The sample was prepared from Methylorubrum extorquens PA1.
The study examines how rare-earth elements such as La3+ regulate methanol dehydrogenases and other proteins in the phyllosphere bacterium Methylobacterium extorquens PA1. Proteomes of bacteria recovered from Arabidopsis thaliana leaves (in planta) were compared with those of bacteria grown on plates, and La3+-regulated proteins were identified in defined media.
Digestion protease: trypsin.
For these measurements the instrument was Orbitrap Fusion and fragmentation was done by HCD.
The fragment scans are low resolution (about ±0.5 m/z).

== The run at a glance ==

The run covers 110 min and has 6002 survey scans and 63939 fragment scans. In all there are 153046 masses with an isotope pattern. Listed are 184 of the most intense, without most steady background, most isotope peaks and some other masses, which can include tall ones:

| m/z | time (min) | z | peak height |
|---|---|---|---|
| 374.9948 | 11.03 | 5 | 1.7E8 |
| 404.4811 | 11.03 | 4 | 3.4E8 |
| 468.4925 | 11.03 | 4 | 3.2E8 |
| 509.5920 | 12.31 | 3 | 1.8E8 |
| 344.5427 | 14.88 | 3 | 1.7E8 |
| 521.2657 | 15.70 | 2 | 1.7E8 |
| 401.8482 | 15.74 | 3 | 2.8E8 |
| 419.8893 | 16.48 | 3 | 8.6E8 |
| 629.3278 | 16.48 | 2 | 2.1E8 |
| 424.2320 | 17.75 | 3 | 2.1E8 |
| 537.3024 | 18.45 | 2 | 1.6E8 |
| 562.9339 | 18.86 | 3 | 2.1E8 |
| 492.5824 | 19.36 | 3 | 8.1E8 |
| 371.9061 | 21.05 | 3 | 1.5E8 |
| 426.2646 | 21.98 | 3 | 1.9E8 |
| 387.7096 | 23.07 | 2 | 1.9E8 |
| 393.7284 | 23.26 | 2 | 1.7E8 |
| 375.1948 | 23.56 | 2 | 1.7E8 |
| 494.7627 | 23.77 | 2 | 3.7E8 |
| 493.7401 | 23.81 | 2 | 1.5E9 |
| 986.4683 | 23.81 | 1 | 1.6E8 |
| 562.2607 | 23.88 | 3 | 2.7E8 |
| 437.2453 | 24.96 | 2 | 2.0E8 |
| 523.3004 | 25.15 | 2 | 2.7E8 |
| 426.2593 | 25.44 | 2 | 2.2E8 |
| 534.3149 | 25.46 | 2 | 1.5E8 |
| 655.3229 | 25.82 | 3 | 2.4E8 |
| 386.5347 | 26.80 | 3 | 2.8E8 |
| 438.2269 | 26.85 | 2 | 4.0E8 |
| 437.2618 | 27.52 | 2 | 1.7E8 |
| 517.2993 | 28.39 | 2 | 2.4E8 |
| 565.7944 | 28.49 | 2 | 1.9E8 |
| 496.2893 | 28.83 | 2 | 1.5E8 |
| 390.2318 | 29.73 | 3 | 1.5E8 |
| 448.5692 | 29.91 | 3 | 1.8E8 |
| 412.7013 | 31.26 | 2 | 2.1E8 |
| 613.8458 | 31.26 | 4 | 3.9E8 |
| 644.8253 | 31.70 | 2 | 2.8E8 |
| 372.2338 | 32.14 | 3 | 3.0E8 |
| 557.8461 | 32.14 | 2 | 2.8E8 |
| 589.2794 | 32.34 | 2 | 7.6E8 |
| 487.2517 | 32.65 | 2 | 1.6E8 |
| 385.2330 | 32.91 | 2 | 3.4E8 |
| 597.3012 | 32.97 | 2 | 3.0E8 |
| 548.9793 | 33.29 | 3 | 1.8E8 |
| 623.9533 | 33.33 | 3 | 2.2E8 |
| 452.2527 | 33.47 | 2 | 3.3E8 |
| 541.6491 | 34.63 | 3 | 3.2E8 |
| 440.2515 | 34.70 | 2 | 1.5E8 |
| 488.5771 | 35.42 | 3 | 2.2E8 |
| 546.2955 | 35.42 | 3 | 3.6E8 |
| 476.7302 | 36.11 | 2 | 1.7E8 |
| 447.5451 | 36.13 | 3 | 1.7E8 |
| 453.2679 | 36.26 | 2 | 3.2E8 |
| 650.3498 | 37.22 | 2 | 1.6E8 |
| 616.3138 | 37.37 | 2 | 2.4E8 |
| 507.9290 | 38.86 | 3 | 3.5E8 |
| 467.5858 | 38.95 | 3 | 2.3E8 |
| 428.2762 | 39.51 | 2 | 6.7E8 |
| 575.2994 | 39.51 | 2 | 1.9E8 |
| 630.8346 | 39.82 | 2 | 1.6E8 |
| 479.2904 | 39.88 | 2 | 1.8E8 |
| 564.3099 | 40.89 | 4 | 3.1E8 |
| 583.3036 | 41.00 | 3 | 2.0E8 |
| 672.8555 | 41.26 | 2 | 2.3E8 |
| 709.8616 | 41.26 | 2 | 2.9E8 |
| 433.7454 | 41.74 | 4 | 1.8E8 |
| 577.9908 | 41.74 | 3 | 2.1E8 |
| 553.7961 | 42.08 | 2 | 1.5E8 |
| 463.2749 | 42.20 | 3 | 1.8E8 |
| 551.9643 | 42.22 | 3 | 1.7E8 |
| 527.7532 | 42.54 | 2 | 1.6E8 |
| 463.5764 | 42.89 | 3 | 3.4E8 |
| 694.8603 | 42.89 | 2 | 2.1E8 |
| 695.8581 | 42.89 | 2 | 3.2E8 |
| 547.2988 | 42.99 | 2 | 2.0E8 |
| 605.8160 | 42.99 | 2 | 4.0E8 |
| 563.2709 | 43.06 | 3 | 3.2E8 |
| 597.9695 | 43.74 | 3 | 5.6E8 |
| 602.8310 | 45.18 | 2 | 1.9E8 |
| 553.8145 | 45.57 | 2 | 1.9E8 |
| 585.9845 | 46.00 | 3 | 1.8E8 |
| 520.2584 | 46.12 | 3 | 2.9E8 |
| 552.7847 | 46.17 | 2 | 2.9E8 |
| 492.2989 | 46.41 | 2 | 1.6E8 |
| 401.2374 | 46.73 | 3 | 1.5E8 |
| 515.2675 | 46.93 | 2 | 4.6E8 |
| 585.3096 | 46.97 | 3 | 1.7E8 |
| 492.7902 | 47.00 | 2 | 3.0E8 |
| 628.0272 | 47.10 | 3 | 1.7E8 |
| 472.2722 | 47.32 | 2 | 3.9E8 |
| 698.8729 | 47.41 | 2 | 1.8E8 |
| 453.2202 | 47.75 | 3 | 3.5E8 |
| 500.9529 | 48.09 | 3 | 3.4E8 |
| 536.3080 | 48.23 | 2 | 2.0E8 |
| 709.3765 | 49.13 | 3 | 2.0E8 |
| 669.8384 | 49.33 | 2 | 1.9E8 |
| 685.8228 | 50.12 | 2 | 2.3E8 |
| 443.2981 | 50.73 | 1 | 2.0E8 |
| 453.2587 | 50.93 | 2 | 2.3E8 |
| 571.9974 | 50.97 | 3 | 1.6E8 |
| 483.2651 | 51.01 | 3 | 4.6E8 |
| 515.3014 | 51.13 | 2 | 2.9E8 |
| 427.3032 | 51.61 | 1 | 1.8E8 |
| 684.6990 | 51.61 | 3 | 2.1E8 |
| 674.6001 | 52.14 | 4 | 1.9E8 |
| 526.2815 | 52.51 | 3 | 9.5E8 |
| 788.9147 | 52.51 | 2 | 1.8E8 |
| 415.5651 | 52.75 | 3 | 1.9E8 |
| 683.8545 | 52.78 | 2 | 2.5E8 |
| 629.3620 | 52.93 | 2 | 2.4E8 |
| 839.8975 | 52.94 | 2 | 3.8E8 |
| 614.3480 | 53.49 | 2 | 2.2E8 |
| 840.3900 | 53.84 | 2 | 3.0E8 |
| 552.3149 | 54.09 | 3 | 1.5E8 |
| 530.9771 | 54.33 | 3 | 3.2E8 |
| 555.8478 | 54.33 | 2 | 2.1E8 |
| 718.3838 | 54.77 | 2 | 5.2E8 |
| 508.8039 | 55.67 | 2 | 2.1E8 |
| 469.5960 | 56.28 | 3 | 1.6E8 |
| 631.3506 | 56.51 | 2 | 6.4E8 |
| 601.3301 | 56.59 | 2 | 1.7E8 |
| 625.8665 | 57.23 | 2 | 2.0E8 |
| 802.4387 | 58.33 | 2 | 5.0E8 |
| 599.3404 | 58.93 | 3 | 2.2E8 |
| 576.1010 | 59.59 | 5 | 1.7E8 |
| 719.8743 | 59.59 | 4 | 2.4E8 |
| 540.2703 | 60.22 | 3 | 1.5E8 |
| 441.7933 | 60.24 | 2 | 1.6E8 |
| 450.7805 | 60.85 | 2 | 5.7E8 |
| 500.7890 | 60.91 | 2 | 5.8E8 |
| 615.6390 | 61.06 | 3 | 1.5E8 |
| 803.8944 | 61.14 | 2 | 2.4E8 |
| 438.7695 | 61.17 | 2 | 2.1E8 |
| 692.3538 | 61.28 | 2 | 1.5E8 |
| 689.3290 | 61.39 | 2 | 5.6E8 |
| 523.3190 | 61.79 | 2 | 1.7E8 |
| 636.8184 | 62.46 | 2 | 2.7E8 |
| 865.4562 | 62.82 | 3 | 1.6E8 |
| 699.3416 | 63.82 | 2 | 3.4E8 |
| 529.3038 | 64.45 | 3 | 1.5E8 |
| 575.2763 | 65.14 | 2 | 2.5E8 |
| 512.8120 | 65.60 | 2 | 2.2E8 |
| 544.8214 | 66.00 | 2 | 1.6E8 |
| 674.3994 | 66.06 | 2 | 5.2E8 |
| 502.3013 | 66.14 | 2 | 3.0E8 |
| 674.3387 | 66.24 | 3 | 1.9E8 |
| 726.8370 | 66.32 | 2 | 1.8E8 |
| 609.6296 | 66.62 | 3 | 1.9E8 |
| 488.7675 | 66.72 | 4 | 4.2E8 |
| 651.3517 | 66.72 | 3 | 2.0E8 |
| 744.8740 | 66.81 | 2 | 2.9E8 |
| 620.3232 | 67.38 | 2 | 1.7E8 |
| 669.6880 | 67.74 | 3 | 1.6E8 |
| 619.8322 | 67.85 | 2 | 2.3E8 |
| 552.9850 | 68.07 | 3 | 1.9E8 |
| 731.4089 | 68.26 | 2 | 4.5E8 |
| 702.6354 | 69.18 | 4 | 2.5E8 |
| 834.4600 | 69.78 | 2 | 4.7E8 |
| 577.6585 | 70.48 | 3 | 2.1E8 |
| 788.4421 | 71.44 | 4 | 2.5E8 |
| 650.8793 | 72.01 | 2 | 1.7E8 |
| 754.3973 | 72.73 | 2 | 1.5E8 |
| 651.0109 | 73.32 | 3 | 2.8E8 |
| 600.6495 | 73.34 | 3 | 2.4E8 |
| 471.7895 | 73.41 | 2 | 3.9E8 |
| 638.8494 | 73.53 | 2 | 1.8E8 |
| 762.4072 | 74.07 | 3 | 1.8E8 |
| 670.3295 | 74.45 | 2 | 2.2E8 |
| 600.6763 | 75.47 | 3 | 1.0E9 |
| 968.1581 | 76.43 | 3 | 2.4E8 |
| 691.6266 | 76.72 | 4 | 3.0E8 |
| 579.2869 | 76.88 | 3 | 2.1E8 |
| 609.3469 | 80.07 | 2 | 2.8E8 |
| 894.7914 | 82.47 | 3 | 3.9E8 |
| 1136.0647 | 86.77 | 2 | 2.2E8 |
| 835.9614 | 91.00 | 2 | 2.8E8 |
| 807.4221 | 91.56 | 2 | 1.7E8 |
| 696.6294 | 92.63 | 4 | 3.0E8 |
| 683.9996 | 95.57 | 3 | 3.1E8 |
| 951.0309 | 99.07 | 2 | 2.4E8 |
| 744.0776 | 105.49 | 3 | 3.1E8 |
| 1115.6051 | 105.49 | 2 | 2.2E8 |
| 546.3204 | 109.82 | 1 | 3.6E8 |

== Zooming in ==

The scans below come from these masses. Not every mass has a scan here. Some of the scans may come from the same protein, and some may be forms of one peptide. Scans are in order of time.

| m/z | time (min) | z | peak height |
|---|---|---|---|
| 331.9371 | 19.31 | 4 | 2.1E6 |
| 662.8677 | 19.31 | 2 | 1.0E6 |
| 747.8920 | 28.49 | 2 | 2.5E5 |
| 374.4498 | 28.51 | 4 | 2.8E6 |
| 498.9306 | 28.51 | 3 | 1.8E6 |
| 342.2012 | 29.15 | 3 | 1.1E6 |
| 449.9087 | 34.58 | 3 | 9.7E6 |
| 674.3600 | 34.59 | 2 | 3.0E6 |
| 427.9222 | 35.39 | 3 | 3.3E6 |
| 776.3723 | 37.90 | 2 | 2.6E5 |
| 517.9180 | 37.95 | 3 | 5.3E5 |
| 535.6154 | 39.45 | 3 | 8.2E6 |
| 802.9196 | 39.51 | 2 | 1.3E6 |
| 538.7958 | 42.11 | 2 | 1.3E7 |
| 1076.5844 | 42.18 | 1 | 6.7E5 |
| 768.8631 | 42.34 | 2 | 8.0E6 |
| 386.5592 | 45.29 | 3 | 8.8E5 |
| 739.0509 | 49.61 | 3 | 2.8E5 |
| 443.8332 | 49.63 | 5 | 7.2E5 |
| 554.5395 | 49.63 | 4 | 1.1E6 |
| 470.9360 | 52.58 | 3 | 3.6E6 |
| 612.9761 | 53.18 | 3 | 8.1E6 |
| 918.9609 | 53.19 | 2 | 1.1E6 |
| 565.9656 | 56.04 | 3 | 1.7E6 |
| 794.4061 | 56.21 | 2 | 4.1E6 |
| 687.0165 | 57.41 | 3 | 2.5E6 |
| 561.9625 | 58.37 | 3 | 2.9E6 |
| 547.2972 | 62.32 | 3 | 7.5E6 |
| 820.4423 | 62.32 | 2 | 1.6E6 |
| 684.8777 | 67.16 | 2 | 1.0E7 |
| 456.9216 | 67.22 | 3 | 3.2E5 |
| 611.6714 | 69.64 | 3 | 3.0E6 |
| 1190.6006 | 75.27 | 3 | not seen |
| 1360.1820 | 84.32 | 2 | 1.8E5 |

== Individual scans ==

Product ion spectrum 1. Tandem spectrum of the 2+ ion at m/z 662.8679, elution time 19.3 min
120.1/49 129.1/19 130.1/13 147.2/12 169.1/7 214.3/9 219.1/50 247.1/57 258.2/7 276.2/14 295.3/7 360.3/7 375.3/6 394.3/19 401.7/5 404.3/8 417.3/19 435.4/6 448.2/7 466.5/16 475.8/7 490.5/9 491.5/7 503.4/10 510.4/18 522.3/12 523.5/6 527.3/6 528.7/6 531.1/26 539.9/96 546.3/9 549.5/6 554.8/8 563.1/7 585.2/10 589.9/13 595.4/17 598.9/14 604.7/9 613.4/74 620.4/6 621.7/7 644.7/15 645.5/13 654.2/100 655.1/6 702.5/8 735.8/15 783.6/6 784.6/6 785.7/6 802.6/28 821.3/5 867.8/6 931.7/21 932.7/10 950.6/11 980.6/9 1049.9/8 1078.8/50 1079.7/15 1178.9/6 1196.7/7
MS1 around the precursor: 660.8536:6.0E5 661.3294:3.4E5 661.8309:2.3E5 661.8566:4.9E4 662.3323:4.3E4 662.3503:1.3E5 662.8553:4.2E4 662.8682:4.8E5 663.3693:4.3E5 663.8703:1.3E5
Annotation:
y1 +K 147.2
y2 +E 276.2
y3 +V 375.3
y4 +K 503.4
y7 +GNK 802.6
y8 +E 931.7
y8++ 466.5
y9 +F 1078.8
y9++ 539.9
y10++ +F 613.4
b2 +VF 247.1
b3 +F 394.3
b8 950.6
b9 +V 1049.9
b10 +E 1178.9
b10++ 589.9
y1-H2O 129.1
y2-H2O 258.2
y7-H2O 784.6
a2 219.1
p-H2O++ 654.2
immonium F 120.1
y8 isotope 932.7
y9 isotope 1079.7
First choice: VFFEGNKKVEK (secure, 99%)
Source protein: Outer membrane protein assembly factor BamA (bamA, B7KZG8, Methylorubrum extorquens)

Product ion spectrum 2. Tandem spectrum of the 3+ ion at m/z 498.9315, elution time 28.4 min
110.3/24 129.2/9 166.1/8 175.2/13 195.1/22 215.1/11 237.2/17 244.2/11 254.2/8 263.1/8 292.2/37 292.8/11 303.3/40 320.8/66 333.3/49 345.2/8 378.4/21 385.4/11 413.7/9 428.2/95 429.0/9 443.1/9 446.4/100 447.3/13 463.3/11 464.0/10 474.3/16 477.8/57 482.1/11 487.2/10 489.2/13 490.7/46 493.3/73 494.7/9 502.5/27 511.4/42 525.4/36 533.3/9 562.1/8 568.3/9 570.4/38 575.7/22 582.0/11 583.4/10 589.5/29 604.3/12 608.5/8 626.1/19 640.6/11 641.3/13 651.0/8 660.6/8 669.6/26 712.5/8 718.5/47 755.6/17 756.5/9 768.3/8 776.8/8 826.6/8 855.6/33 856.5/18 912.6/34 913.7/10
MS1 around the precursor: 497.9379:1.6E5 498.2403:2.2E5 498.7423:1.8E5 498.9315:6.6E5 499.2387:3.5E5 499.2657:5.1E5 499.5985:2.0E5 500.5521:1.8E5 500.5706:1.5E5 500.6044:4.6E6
Annotation:
y1 +R 175.2
y3 +TG 333.3
y4 +L 446.4
y5 +H 583.4
y5++ 292.2
y6 +G 640.6
y6++ 320.8
y7++ +D 378.4
y8 +A 826.6
y8++ 413.7
y9++ +V 463.3
y13++ 712.5
b5 570.4
b6 +V 669.6
b8 +AD 855.6
b8++ 428.2
b9 +G 912.6
b10++ +H 525.4
b11++ +L 582.0
p-H2O+++ 493.3
immonium H 110.3
y4 isotope 447.3
b8 isotope 856.5
b9 isotope 913.7
First choice: ANRLDVADGHLTGR (secure, 99%)
Source protein: Phosphoserine phosphatase (serB, A0AAX3W9Z8, Methylorubrum extorquens)

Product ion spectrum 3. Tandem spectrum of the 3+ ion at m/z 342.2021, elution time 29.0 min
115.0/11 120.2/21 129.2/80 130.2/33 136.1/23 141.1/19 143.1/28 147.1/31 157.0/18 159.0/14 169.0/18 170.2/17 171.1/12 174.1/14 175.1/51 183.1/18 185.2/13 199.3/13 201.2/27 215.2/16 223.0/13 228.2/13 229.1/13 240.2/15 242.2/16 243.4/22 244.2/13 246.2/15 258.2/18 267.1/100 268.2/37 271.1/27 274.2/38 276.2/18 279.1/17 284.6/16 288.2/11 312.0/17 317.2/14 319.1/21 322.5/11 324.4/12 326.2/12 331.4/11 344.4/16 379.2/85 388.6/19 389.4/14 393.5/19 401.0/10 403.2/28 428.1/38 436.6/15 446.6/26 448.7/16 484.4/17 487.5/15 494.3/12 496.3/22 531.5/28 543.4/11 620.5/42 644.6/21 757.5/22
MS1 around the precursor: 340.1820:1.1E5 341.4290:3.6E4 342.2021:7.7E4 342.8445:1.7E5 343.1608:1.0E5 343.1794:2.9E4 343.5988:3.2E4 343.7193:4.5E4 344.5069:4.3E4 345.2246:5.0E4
Annotation: none
First choice: no reliable match

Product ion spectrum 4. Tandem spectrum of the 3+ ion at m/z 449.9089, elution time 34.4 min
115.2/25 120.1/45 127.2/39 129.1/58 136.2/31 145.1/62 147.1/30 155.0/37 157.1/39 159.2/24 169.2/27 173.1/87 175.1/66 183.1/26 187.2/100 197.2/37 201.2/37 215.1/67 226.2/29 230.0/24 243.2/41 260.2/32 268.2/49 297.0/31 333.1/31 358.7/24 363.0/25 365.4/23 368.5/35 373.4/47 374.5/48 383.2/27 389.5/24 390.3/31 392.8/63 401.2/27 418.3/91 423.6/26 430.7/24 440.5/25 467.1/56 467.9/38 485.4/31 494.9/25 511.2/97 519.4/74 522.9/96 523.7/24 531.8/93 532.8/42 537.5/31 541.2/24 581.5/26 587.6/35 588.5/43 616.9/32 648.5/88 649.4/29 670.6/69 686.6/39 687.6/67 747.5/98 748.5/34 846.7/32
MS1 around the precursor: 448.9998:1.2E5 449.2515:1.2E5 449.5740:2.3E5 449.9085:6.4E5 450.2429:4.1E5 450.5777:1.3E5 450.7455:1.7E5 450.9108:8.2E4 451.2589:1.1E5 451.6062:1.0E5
Annotation:
y1 +R 175.1
y3 +KD 418.3
y4 +T 519.4
y5 +E 648.5
y6 +V 747.5
y6++ 374.5
y7 +V 846.7
y7++ 423.6
y9++ +ES 531.8
y10++ +L 588.5
y10+++ 392.8
b2 +AT 173.1
b11++ 587.6
y1-H2O 157.1
y3-NH3 401.2
y6-H2O++ 365.4
a2 145.1
y5 isotope 649.4
y6 isotope 748.5
First choice: ATLESVVETKDR (secure, 99%)
Source protein: Outer membrane protein assembly factor BamA (bamA, B7KZG8, Methylorubrum extorquens)

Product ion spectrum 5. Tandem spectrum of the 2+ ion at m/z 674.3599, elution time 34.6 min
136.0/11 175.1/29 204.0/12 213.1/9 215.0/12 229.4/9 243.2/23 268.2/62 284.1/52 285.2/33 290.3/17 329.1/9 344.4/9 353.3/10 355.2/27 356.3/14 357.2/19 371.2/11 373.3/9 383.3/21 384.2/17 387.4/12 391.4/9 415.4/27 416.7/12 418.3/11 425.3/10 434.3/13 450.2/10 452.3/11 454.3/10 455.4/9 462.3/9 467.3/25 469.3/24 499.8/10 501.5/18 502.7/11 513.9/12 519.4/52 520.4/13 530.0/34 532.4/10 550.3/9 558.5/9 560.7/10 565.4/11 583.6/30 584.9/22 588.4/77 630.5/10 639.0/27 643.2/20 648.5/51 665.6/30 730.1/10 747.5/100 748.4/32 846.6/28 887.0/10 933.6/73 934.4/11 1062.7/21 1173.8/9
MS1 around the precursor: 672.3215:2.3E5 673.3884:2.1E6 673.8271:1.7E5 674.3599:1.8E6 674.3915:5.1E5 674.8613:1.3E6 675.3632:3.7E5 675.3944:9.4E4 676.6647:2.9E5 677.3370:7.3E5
The same neutral mass as scan 4, in a different charge state and at about the same time. Recurring here: scan 4's y1, y3, y4, y5, y6, y7 and y10++.
Annotation:
y1 +R 175.1
y2 +D 290.3
y3 +K 418.3
y4 +T 519.4
y5 +E 648.5
y6 +V 747.5
y7 +V 846.6
y8 +S 933.6
y9 +E 1062.7
y10++ +L 588.4
y11++ +T 639.0
b4 415.4
b10++ 530.0
b11 +D 1173.8
a4 387.4
p-H2O++ 665.6
y4 isotope 520.4
y6 isotope 748.4
First choice: ATLESVVETKDR (secure, 99%)
Source protein: Outer membrane protein assembly factor BamA (bamA, B7KZG8, Methylorubrum extorquens)

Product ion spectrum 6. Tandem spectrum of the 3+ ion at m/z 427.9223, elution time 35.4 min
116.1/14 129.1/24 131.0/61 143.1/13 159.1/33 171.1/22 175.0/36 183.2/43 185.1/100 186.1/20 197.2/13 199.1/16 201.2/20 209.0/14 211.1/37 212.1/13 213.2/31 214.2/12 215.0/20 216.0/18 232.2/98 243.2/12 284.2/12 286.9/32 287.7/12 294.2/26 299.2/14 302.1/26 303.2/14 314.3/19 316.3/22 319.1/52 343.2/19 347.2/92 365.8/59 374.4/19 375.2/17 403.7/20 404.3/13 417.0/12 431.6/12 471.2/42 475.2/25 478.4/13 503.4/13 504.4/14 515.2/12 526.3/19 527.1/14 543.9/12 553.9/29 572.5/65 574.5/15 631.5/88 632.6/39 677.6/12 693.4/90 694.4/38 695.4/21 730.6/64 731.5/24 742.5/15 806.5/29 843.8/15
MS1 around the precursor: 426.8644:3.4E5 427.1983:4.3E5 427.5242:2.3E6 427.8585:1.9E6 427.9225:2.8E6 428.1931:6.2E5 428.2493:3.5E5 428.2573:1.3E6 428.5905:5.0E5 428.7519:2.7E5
Annotation:
y1 +R 175.0
y3 +AK 374.4
y4 +E 503.4
y5 +A 574.5
y6 +G 631.5
y6++ 316.3
y7 +V 730.6
y7++ 365.8
y9++ +PI 471.2
b2 +VI 213.2
a2 185.1
a3 or y9+++ 314.3
y6 isotope 632.6
y7 isotope 731.5
First choice: VIEPIVGAEAKR (secure, 99%)
Source protein: Phosphoserine phosphatase (serB, A0AAX3W9Z8, Methylorubrum extorquens)

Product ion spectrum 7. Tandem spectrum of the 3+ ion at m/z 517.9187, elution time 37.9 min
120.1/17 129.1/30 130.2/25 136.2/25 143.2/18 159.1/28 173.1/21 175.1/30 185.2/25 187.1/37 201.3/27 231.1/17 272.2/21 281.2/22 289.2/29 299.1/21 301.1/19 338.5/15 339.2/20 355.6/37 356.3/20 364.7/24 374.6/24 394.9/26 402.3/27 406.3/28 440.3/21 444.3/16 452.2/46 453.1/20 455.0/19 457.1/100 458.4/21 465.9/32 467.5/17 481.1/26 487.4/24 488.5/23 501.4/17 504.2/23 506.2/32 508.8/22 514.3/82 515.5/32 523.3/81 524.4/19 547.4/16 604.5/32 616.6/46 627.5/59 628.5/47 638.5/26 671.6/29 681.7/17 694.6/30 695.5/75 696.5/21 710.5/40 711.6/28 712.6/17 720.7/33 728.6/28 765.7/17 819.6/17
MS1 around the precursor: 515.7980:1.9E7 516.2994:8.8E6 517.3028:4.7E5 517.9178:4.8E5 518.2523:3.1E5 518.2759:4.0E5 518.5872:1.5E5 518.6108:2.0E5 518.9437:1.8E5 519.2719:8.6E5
Annotation:
y1 +R 175.1
y2 +N 289.2
y3 +Y 452.2
y4 +A 523.3
y5 +D 638.5
y6 +G 695.5
b4 514.3
b5 +L 627.5
b6 +T 728.6
b6++ 364.7
y2-NH3 272.2
a1 129.1
immonium Y 136.2
y3 isotope 453.1
y4 isotope 524.4
y6 isotope 696.5
First choice: RELDLTEGDAYNR (secure, 99%)
Source protein: Outer membrane protein assembly factor BamA (bamA, B7KZG8, Methylorubrum extorquens)

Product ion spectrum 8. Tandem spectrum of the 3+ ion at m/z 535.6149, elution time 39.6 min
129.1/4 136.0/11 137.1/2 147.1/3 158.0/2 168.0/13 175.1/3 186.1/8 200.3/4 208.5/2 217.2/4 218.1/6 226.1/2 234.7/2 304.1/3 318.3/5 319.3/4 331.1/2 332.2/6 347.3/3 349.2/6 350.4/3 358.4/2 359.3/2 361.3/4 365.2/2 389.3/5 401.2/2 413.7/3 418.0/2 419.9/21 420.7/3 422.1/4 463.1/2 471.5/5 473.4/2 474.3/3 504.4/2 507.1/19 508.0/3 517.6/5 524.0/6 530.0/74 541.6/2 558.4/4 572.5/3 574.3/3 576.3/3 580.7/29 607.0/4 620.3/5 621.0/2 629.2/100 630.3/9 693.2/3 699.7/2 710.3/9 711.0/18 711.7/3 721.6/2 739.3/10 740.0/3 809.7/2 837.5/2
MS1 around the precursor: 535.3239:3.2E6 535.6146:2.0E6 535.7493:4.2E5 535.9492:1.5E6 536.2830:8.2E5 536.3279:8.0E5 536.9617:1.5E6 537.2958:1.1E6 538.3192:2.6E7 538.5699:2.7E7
Annotation:
y1 +R 175.1
y5 558.4
y9++ 507.1
y10++ +F 580.7
y11++ +P 629.2
y11+++ 419.9
y12++ +Y 710.3
y13++ +G 739.3
b2 +QG 186.1
b3 +Y 349.2
b2-H2O 168.0
p-H2O+++ 530.0
immonium Y 136.0
First choice: QGYPFAQVRPTGQR (secure, 99%)
Source protein: Outer membrane protein assembly factor BamA (bamA, B7KZG8, Methylorubrum extorquens)

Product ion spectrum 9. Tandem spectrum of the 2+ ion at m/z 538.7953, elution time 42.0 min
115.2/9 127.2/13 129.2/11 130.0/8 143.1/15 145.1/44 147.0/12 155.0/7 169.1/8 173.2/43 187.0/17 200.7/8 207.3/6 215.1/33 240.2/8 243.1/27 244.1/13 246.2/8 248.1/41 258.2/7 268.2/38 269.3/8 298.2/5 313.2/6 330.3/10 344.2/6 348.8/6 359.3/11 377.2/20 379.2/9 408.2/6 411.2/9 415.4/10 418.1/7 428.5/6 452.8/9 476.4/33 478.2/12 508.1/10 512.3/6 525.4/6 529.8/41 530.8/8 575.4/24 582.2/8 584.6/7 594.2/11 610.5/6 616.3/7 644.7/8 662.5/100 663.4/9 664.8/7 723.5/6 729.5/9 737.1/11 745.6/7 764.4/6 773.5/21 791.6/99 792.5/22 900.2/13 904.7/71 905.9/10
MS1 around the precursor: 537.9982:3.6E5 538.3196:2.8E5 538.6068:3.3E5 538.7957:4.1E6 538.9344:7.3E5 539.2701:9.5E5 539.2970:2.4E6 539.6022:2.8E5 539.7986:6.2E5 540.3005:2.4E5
Against scan 4, this peptide measures about 271.13 Da lighter. Shared peaks include that scan's b2. Shifted by that mass: scan 4's y3 to 147.0 (y1 here), y4 to 248.1 (y2 here), y5 to 377.2 (y3 here), y6 to 476.4 (y4 here), y7 to 575.4 (y5 here).
Annotation:
y1 +K 147.0
y2 +T 248.1
y3 +E 377.2
y4 +V 476.4
y5 +V 575.4
y6 +S 662.5
y7 +E 791.6
y8 +L 904.7
y8++ 452.8
b2 +AT 173.2
b4 +LE 415.4
y1-H2O 129.2
y3-H2O 359.3
y7-H2O 773.5
b3-H2O 268.2
a2 145.1
a3 258.2
p-H2O++ 529.8
y6 isotope 663.4
y7 isotope 792.5
y8 isotope 905.9
First choice: ATLESVVETK (secure, 99%)
Source protein: Outer membrane protein assembly factor BamA (bamA, B7KZG8, Methylorubrum extorquens)

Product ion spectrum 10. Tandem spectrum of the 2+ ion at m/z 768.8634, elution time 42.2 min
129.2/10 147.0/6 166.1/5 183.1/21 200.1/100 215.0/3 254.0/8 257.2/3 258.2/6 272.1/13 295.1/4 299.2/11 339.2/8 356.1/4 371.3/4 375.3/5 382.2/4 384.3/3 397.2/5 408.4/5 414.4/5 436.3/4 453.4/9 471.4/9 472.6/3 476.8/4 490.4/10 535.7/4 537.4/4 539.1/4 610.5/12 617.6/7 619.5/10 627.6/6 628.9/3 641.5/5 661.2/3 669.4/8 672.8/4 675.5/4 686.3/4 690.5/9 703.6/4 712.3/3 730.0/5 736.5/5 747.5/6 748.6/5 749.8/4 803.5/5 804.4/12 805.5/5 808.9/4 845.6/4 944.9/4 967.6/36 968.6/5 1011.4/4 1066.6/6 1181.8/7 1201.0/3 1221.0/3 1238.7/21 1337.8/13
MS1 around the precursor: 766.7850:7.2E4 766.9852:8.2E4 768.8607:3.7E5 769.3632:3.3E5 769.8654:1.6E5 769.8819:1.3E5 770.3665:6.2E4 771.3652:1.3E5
Annotation:
y3 +VEK 375.3
y4 +D 490.4
y5 +E 619.5
y6 +A 690.5
y7 +N 804.4
y8 +Y 967.6
y9 +V 1066.6
y10 +D 1181.8
y11 +G 1238.7
y12 +V 1337.8
y12++ 669.4
b2 +AQ 200.1
b3 +V 299.2
b5 +GD 471.4
y1-H2O 129.2
y2-H2O 258.2
b2-NH3 183.1
b4-NH3 339.2
b5-H2O 453.4
y7 isotope 805.5
y8 isotope 968.6
First choice: AQVGDVYNAEDVEK (secure, 99%)
Source protein: Outer membrane protein assembly factor BamA (bamA, B7KZG8, Methylorubrum extorquens)

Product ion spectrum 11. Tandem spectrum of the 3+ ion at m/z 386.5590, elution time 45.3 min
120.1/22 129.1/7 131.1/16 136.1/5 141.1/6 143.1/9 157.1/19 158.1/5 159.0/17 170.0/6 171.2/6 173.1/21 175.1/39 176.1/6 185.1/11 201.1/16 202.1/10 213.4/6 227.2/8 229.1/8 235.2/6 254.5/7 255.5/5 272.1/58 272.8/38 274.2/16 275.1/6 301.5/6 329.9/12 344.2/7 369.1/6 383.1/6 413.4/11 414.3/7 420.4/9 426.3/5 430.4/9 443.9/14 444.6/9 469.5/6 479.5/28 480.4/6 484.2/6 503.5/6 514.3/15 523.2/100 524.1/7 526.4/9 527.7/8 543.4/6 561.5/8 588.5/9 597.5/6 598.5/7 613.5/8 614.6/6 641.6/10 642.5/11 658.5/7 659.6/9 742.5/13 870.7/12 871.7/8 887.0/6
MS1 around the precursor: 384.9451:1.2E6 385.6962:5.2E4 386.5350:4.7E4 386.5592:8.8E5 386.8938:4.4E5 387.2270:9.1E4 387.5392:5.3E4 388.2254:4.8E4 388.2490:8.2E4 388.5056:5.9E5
Annotation:
y1 +R 175.1
y3 +VR 430.4
y4 +I 543.4
y5 +D 658.5
y5++ 329.9
y7++ +DL 443.9
y8++ +A 479.5
y9++ +S 523.2
b2 +IS 201.1
b3 +A 272.1
y1-H2O 157.1
y4-NH3 526.4
a2 173.1
First choice: ISADLDIVRR (secure, 99%)
Source protein: Outer membrane protein assembly factor BamA (bamA, B7KZG8, Methylorubrum extorquens)

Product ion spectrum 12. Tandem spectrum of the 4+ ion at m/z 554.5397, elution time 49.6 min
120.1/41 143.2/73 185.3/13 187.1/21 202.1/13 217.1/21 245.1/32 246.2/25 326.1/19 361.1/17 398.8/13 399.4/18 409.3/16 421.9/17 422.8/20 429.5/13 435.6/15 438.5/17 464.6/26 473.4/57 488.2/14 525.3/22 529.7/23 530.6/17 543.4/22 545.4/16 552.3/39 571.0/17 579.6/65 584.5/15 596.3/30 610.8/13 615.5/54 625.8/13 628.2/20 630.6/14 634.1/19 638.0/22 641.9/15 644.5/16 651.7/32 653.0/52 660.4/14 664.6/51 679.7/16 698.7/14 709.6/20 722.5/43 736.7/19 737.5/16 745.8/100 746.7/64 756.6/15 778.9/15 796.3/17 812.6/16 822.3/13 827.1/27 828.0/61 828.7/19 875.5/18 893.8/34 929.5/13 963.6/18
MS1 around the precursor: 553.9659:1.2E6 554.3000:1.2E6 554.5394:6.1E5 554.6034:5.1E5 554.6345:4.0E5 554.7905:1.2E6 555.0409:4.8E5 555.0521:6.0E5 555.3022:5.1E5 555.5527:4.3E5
Annotation:
y4 596.3
y7++ +PHD 473.4
y11++ 664.6
y13++ +ID 778.9
y14++ +P 827.1
y17++ +GSE 963.6
b2 +AA 143.2
b7 660.4
b12++ 579.6
b11++ or y8++ 529.7
immonium F 120.1
First choice: AAFGSEPIDVAVLPHDQHRR (probable, 90%)
Source protein: Phosphoserine phosphatase (serB, A0AAX3W9Z8, Methylorubrum extorquens)

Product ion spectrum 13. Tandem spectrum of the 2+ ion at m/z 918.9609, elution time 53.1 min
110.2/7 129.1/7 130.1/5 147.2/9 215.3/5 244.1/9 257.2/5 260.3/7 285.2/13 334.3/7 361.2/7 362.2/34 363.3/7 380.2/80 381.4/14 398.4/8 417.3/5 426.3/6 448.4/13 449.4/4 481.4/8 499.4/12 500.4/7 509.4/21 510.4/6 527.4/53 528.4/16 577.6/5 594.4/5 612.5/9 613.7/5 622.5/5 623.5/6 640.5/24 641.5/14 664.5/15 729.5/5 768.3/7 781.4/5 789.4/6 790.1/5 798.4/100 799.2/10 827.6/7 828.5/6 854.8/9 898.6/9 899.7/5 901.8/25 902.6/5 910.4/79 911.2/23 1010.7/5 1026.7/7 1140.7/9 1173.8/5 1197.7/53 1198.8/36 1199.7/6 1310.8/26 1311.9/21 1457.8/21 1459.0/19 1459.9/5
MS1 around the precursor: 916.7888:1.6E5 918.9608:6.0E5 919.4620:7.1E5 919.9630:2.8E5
Annotation:
y1 +K 147.2
y2 +L 260.3
y3 +T 361.2
y4 +S 448.4
y5 +E 577.6
y6 +S 664.5
y7 +Y 827.6
y8 +A 898.6
y9 +Q 1026.7
y10 +N 1140.7
y11 +G 1197.7
y12 +I 1310.8
y13 +F 1457.8
y13++ 729.5
y14++ +H 798.4
y15++ +I 854.8
b3 +EIH 380.2
b4 +F 527.4
b5 +I 640.5
b9 1010.7
b10 +Y 1173.8
b3-H2O 362.2
b4-H2O 509.4
b5-H2O 622.5
a2 215.3
a4 499.4
a5 612.5
p-H2O++ 910.4
immonium H 110.2
b3 isotope 381.4
y4 isotope 449.4
b4-H2O isotope 510.4
b4 isotope 528.4
y8 isotope 899.7
y11 isotope 1198.8
y12 isotope 1311.9
y13 isotope 1459.0
First choice: EIHFIGNQAYSESTLK (secure, 99%)
Source protein: Outer membrane protein assembly factor BamA (bamA, B7KZG8, Methylorubrum extorquens)

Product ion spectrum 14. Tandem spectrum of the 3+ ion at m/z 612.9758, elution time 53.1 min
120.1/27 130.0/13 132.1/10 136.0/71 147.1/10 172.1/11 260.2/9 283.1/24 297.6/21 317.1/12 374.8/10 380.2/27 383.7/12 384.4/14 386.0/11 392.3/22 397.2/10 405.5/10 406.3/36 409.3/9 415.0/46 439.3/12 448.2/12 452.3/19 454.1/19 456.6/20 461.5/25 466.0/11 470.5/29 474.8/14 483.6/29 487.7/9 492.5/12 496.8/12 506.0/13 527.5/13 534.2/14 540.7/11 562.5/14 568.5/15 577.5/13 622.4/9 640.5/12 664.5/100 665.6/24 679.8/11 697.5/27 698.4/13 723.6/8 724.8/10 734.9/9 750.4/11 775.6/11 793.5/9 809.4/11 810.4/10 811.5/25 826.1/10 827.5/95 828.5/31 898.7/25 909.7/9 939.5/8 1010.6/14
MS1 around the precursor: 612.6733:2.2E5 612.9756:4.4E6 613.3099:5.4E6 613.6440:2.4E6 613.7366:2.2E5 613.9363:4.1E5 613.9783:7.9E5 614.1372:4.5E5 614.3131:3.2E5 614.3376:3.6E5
Same neutral mass as scan 13, in a different charge state and at about the same time. Recurring here: scan 13's b9, y1, y2, y4, y5, y6, y7 and y8.
Annotation:
y1 +K 147.1
y2 +L 260.2
y4 +ST 448.2
y5 +E 577.5
y6 +S 664.5
y7 +Y 827.5
y8 +A 898.7
b3 +EIH 380.2
b4 +F 527.5
b5 +I 640.5
b6 +G 697.5
b7 +N 811.5
b7++ 406.3
b8 +Q 939.5
b8++ 470.5
b9 +A 1010.6
b9++ 506.0
y7-H2O 809.4
b7-H2O 793.5
b8-H2O++ 461.5
immonium F 120.1
immonium Y 136.0
y6 isotope 665.6
b6 isotope 698.4
y7 isotope 828.5
First choice: EIHFIGNQAYSESTLK (secure, 99%)
Source protein: Outer membrane protein assembly factor BamA (bamA, B7KZG8, Methylorubrum extorquens)

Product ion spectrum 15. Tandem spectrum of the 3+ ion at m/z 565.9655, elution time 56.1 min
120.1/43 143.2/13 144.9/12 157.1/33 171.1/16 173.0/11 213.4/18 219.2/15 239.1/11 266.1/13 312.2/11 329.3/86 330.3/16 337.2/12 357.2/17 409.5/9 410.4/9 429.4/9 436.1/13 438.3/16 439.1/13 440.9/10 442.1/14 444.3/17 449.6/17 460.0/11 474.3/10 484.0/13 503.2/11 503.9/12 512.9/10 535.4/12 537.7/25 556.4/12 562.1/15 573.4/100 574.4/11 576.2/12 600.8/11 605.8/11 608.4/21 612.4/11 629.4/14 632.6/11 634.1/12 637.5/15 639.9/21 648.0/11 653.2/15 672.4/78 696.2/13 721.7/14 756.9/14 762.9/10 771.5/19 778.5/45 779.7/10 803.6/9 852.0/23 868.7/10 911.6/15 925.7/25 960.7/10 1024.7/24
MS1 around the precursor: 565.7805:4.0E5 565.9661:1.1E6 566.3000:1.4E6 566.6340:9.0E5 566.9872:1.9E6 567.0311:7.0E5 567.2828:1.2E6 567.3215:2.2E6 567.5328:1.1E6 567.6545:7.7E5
Annotation:
y3 +GPR 329.3
y4 +D 444.3
y5 +E 573.4
y6 +V 672.4
y7 +V 771.5
y8++ +F 460.0
b4 438.3
b6 +VA 608.4
b8 +LG 778.5
b10++ +FV 512.9
y1-H2O 157.1
immonium F 120.1
y5 isotope 574.4
b8 isotope 779.7
First choice: ATHQVALGFVVEDGPR (secure, 99%)
Source protein: Outer membrane protein assembly factor BamA (bamA, B7KZG8, Methylorubrum extorquens)

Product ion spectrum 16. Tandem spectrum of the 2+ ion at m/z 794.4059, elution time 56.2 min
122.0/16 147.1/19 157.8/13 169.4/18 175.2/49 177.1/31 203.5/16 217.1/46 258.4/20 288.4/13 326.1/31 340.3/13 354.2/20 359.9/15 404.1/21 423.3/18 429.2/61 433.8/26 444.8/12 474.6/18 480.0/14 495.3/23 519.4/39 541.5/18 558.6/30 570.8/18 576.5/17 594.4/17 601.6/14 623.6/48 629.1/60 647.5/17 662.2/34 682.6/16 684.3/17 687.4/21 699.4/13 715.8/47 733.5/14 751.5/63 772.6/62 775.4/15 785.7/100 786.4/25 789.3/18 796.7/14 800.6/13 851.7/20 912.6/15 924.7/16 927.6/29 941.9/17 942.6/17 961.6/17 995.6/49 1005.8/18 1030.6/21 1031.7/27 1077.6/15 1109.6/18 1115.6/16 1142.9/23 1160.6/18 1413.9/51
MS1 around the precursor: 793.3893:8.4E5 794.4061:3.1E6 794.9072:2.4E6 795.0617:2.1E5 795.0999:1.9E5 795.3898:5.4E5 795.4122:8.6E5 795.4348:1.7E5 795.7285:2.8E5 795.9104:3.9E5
Compared with scan 8, this peptide measures about 17.03 Da lighter. Shared peaks include scan 8's y1, y5 and y11++. Moved by the same mass: that scan's b2 to 169.4.
Annotation:
y1 +R 175.2
y5 558.6
y8 +QVR 941.9
y11++ +PFA 629.1
b2 +[-17.0265]-QG 169.4
b4 +YP 429.2
b5 +F 576.5
b6 +A 647.5
b7 +Q 775.4
b9 +VR 1030.6
b13 1413.9
y8-NH3 924.7
b10-H2O 1109.6
p-H2O++ 785.7
First choice: [-17.0265]-QGYPFAQVRPTGQR (secure, 99%)
Source protein: Outer membrane protein assembly factor BamA (bamA, B7KZG8, Methylorubrum extorquens)

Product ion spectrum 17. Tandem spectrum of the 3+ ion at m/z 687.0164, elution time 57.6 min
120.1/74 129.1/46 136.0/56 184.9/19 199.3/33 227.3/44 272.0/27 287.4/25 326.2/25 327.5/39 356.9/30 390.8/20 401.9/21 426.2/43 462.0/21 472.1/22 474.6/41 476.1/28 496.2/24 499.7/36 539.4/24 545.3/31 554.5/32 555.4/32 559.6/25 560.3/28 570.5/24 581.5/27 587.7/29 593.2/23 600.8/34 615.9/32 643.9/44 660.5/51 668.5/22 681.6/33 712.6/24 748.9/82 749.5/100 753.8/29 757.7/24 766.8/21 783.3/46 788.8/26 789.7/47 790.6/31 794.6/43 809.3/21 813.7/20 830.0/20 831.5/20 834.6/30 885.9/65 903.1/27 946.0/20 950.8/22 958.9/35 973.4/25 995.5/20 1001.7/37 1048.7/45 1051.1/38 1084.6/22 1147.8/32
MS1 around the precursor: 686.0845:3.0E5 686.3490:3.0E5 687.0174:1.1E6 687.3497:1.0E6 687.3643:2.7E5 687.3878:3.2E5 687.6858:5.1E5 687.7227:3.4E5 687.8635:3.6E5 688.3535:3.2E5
Relative to scan 12, the neutral mass is about 156.10 Da lighter. Shared peaks include that scan's b7. Shifted by that mass, divided by the ion's charge: scan 12's y14++ to 748.9 (y13++ here), y17++ to 885.9 (y16++ here).
Annotation:
y6 789.7
y8 +VL 1001.7
y11++ +DVA 643.9
y13++ +PI 748.9
y14++ +E 813.7
y16++ +GS 885.9
y17++ +F 958.9
b7 660.5
b12-H2O++ 570.5
immonium F 120.1
y6 isotope 790.6
First choice: AAFGSEPIDVAVLPHDQHR (secure, 98%)
Source protein: Phosphoserine phosphatase (serB, A0AAX3W9Z8, Methylorubrum extorquens)

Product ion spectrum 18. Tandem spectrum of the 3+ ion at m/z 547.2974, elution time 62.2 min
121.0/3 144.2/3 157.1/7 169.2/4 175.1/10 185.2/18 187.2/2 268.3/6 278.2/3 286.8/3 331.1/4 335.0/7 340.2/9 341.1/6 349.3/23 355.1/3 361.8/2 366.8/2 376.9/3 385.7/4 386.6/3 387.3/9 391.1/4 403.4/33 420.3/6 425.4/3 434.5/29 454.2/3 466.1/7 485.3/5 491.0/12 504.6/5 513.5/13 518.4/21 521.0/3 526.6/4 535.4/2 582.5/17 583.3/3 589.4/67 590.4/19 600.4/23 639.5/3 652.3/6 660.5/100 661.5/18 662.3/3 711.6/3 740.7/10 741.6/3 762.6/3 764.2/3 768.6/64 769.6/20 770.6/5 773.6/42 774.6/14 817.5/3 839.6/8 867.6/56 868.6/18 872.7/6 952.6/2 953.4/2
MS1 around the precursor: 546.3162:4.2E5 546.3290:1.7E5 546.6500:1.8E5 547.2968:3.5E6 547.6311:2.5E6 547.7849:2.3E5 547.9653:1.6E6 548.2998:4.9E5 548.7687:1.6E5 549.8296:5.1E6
Annotation:
y3 +VER 403.4
y4 +D 518.4
y5 +A 589.4
y6 +A 660.5
y7 +I 773.6
y7++ 387.3
y8 +V 872.7
y10++ +PA 521.0
b5 513.5
b6 +S 600.4
b7++ +P 349.3
b8 +A 768.6
b9 +V 867.6
b9++ 434.5
b10++ +I 491.0
b11++ +A 526.6
b6-H2O 582.5
y5 isotope 590.4
y6 isotope 661.5
b8 isotope 769.6
y7 isotope 774.6
b9 isotope 868.6
First choice: DRGALSPAVIAADVER (secure, 99%)
Source protein: Outer membrane protein assembly factor BamA (bamA, B7KZG8, Methylorubrum extorquens)

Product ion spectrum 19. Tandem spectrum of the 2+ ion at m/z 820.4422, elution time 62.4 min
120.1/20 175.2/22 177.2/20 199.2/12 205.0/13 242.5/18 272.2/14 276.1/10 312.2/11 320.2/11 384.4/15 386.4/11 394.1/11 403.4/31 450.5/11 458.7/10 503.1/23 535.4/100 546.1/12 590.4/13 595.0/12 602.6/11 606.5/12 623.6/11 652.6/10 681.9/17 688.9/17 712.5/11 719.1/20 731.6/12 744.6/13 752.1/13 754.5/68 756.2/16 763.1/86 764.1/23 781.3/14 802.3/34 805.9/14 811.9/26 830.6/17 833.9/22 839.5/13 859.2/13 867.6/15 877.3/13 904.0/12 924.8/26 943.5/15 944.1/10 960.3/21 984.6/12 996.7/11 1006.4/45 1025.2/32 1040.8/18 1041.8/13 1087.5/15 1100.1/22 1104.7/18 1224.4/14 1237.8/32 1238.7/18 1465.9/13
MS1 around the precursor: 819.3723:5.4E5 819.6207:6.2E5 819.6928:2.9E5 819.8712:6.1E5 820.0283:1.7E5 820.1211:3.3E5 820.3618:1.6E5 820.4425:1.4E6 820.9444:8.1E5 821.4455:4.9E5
Annotation:
y1 +R 175.2
y3 +VE 403.4
y9 943.5
y10 +P 1040.8
y15++ 763.1
b2 +DR 272.2
b9 867.6
b13 1237.8
b15 +VE 1465.9
y3-NH3 386.4
b3-NH3 312.2
b12-H2O 1104.7
y10 isotope 1041.8
b13 isotope 1238.7
First choice: DRGALSPAVIAADVER (secure, 98%)
Source protein: Outer membrane protein assembly factor BamA (bamA, B7KZG8, Methylorubrum extorquens)

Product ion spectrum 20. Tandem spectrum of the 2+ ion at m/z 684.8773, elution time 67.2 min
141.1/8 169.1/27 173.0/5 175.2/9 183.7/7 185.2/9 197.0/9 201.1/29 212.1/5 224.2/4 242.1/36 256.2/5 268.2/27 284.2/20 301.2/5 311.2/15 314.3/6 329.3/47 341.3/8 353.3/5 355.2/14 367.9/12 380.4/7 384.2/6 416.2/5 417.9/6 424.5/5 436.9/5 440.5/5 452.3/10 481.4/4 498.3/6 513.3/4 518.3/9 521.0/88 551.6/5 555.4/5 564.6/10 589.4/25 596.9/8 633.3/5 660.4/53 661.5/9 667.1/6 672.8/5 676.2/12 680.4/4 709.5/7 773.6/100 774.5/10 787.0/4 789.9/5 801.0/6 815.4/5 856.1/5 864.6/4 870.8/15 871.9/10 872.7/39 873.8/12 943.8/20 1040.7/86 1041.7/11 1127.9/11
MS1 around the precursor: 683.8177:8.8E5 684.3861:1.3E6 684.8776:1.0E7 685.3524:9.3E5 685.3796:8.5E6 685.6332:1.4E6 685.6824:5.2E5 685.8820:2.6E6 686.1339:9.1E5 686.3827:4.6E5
Relative to scan 19, this peptide measures about 271.13 Da lighter. The peaks in common include scan 19's y1, y9 and y10.
Annotation:
y1 +R 175.2
y4 +DVE 518.3
y5 +A 589.4
y6 +A 660.4
y7 +I 773.6
y8 +V 872.7
y8++ 436.9
y9 +A 943.8
y10 +P 1040.7
y10++ 521.0
y11 +S 1127.9
y11++ 564.6
b3 +GAL 242.1
b4 +S 329.3
b8 709.5
b3-H2O 224.2
b4-H2O 311.2
a4 301.2
p-H2O++ 676.2
y6 isotope 661.5
y7 isotope 774.5
y8 isotope 873.8
y10 isotope 1041.7
First choice: GALSPAVIAADVER (secure, 99%)
Source protein: Outer membrane protein assembly factor BamA (bamA, B7KZG8, Methylorubrum extorquens)

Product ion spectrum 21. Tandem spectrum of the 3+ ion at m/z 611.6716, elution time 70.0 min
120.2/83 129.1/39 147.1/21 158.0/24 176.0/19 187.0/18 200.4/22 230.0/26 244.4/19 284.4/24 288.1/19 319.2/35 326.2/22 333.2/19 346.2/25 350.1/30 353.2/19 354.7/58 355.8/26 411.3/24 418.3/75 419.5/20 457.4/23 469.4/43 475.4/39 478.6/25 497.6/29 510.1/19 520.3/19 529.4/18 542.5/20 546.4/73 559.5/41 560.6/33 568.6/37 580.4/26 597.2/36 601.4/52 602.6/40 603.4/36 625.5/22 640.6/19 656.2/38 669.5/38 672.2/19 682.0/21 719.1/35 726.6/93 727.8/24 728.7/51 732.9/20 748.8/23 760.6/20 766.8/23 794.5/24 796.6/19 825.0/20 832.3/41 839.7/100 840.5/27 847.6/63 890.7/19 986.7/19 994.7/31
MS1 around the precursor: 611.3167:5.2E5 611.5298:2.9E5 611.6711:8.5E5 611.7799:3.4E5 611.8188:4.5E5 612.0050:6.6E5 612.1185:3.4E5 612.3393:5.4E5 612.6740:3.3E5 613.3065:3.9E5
Annotation:
y3 +SGR 319.2
y4 +V 418.3
y5 +Q 546.4
y7 +DV 760.6
y8 +S 847.6
y9 +F 994.7
b5 568.6
b7 +TG 726.6
b9 +LF 986.7
a1 129.1
b4 or y9++ 497.6
immonium F 120.2
y4 isotope 419.5
b7 isotope 727.8
First choice: RNLLATGLFSDVQVSGR (secure, 99%)
Source protein: Outer membrane protein assembly factor BamA (bamA, B7KZG8, Methylorubrum extorquens)

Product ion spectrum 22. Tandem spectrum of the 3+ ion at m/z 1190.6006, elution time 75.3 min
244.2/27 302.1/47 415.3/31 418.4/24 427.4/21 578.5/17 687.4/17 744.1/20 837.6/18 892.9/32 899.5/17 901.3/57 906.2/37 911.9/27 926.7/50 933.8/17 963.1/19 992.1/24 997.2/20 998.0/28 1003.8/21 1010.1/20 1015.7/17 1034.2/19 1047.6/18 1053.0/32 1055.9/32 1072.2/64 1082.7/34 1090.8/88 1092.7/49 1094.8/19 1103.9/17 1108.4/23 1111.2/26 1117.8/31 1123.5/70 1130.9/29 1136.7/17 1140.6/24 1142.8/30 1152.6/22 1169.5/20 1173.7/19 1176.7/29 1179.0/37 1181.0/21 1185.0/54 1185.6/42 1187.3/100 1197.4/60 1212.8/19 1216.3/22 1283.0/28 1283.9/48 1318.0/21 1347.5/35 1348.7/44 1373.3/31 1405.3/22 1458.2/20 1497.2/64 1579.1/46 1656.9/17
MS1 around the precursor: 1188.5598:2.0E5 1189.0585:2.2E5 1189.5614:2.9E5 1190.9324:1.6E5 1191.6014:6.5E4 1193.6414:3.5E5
Annotation:
y10 1140.6
y17++ 997.2
y23++ 1283.0
y24++ +E 1347.5
b3 +SDV 302.1
b4 +I 415.3
b20++ 1130.9
b21++ +I 1187.3
b27++ or y27++ 1497.2
p-H2O+++ 1185.0
First choice: SDVIYAIDEGDKTGIREIHFIGNQAYSESTLK (probable, 90%)
Source protein: Outer membrane protein assembly factor BamA (bamA, B7KZG8, Methylorubrum extorquens)

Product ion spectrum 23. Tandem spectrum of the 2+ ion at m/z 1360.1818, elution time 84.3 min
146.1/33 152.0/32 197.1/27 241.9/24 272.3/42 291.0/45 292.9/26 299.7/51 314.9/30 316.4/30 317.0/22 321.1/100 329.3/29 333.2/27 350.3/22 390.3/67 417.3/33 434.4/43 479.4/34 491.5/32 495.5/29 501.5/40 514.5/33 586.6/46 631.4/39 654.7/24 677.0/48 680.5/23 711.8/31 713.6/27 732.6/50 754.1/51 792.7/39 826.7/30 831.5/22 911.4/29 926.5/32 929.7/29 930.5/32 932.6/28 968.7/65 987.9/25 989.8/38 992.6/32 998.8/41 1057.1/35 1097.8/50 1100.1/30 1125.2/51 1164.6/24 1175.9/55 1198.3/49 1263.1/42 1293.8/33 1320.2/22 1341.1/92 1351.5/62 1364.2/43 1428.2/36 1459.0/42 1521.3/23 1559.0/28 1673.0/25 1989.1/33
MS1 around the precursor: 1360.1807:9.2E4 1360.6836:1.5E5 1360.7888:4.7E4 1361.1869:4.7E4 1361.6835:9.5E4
Annotation:
y5 631.4
y6 +T 732.6
y7 +V 831.5
y9 +VG 987.9
y13 1459.0
y15 +DV 1673.0
y20++ 1125.2
p-H2O++ 1351.5
First choice: AQVGDVYNAEDVEKTLVGVTNEVNR (probable, 90%)
Source protein: Outer membrane protein assembly factor BamA (bamA, B7KZG8, Methylorubrum extorquens)

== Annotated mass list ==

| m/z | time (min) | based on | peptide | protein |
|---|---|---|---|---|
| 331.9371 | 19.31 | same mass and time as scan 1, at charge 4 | VFFEGNKKVEK | bamA |
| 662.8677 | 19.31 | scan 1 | VFFEGNKKVEK | bamA |
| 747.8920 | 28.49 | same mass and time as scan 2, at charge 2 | ANRLDVADGHLTGR | serB |
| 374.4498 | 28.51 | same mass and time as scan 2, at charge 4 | ANRLDVADGHLTGR | serB |
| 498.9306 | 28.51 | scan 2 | ANRLDVADGHLTGR | serB |
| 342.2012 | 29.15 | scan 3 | unknown | - |
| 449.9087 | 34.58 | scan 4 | ATLESVVETKDR | bamA |
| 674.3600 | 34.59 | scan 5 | ATLESVVETKDR | bamA |
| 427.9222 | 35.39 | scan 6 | VIEPIVGAEAKR | serB |
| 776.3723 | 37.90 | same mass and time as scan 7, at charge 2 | RELDLTEGDAYNR | bamA |
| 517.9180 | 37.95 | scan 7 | RELDLTEGDAYNR | bamA |
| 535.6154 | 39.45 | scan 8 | QGYPFAQVRPTGQR | bamA |
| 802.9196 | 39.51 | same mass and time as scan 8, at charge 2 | QGYPFAQVRPTGQR | bamA |
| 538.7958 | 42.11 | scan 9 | ATLESVVETK | bamA |
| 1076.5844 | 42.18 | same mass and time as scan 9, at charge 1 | ATLESVVETK | bamA |
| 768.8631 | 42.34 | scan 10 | AQVGDVYNAEDVEK | bamA |
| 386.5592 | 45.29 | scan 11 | ISADLDIVRR | bamA |
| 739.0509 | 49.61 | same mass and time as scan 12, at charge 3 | AAFGSEPIDVAVLPHDQHRR | serB |
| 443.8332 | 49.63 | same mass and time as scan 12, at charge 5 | AAFGSEPIDVAVLPHDQHRR | serB |
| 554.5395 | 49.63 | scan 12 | AAFGSEPIDVAVLPHDQHRR | serB |
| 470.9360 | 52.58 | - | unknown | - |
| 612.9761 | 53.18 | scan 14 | EIHFIGNQAYSESTLK | bamA |
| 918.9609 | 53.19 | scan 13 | EIHFIGNQAYSESTLK | bamA |
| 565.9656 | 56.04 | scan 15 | ATHQVALGFVVEDGPR | bamA |
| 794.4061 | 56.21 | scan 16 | [-17.0265]-QGYPFAQVRPTGQR | bamA |
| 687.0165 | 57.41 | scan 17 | AAFGSEPIDVAVLPHDQHR | serB |
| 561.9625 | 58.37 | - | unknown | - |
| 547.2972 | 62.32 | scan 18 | DRGALSPAVIAADVER | bamA |
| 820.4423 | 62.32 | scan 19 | DRGALSPAVIAADVER | bamA |
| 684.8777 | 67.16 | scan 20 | GALSPAVIAADVER | bamA |
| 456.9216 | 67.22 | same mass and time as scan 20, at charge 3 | GALSPAVIAADVER | bamA |
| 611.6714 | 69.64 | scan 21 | RNLLATGLFSDVQVSGR | bamA |
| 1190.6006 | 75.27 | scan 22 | SDVIYAIDEGDKTGIREIHFIGNQAYSESTLK | bamA |
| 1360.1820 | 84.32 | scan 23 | AQVGDVYNAEDVEKTLVGVTNEVNR | bamA |

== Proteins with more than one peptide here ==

- Scans 1, 4, 5, 7, 8, 9, 10, 11, 13, 14, 15, 16, 18, 19, 20, 21, 22 and 23: 14 peptides of Outer membrane protein assembly factor BamA (bamA, B7KZG8, Methylorubrum extorquens). These scans cover residues 68-84, 101-137, 164-195, 220-229, 294-332, 335-350 and 371-383 of its 854 residues.
- Scans 2, 6, 12 and 17: 4 peptides of Phosphoserine phosphatase (serB, A0AAX3W9Z8, Methylorubrum extorquens). These scans cover residues 63-82 and 199-224 of its 298 residues.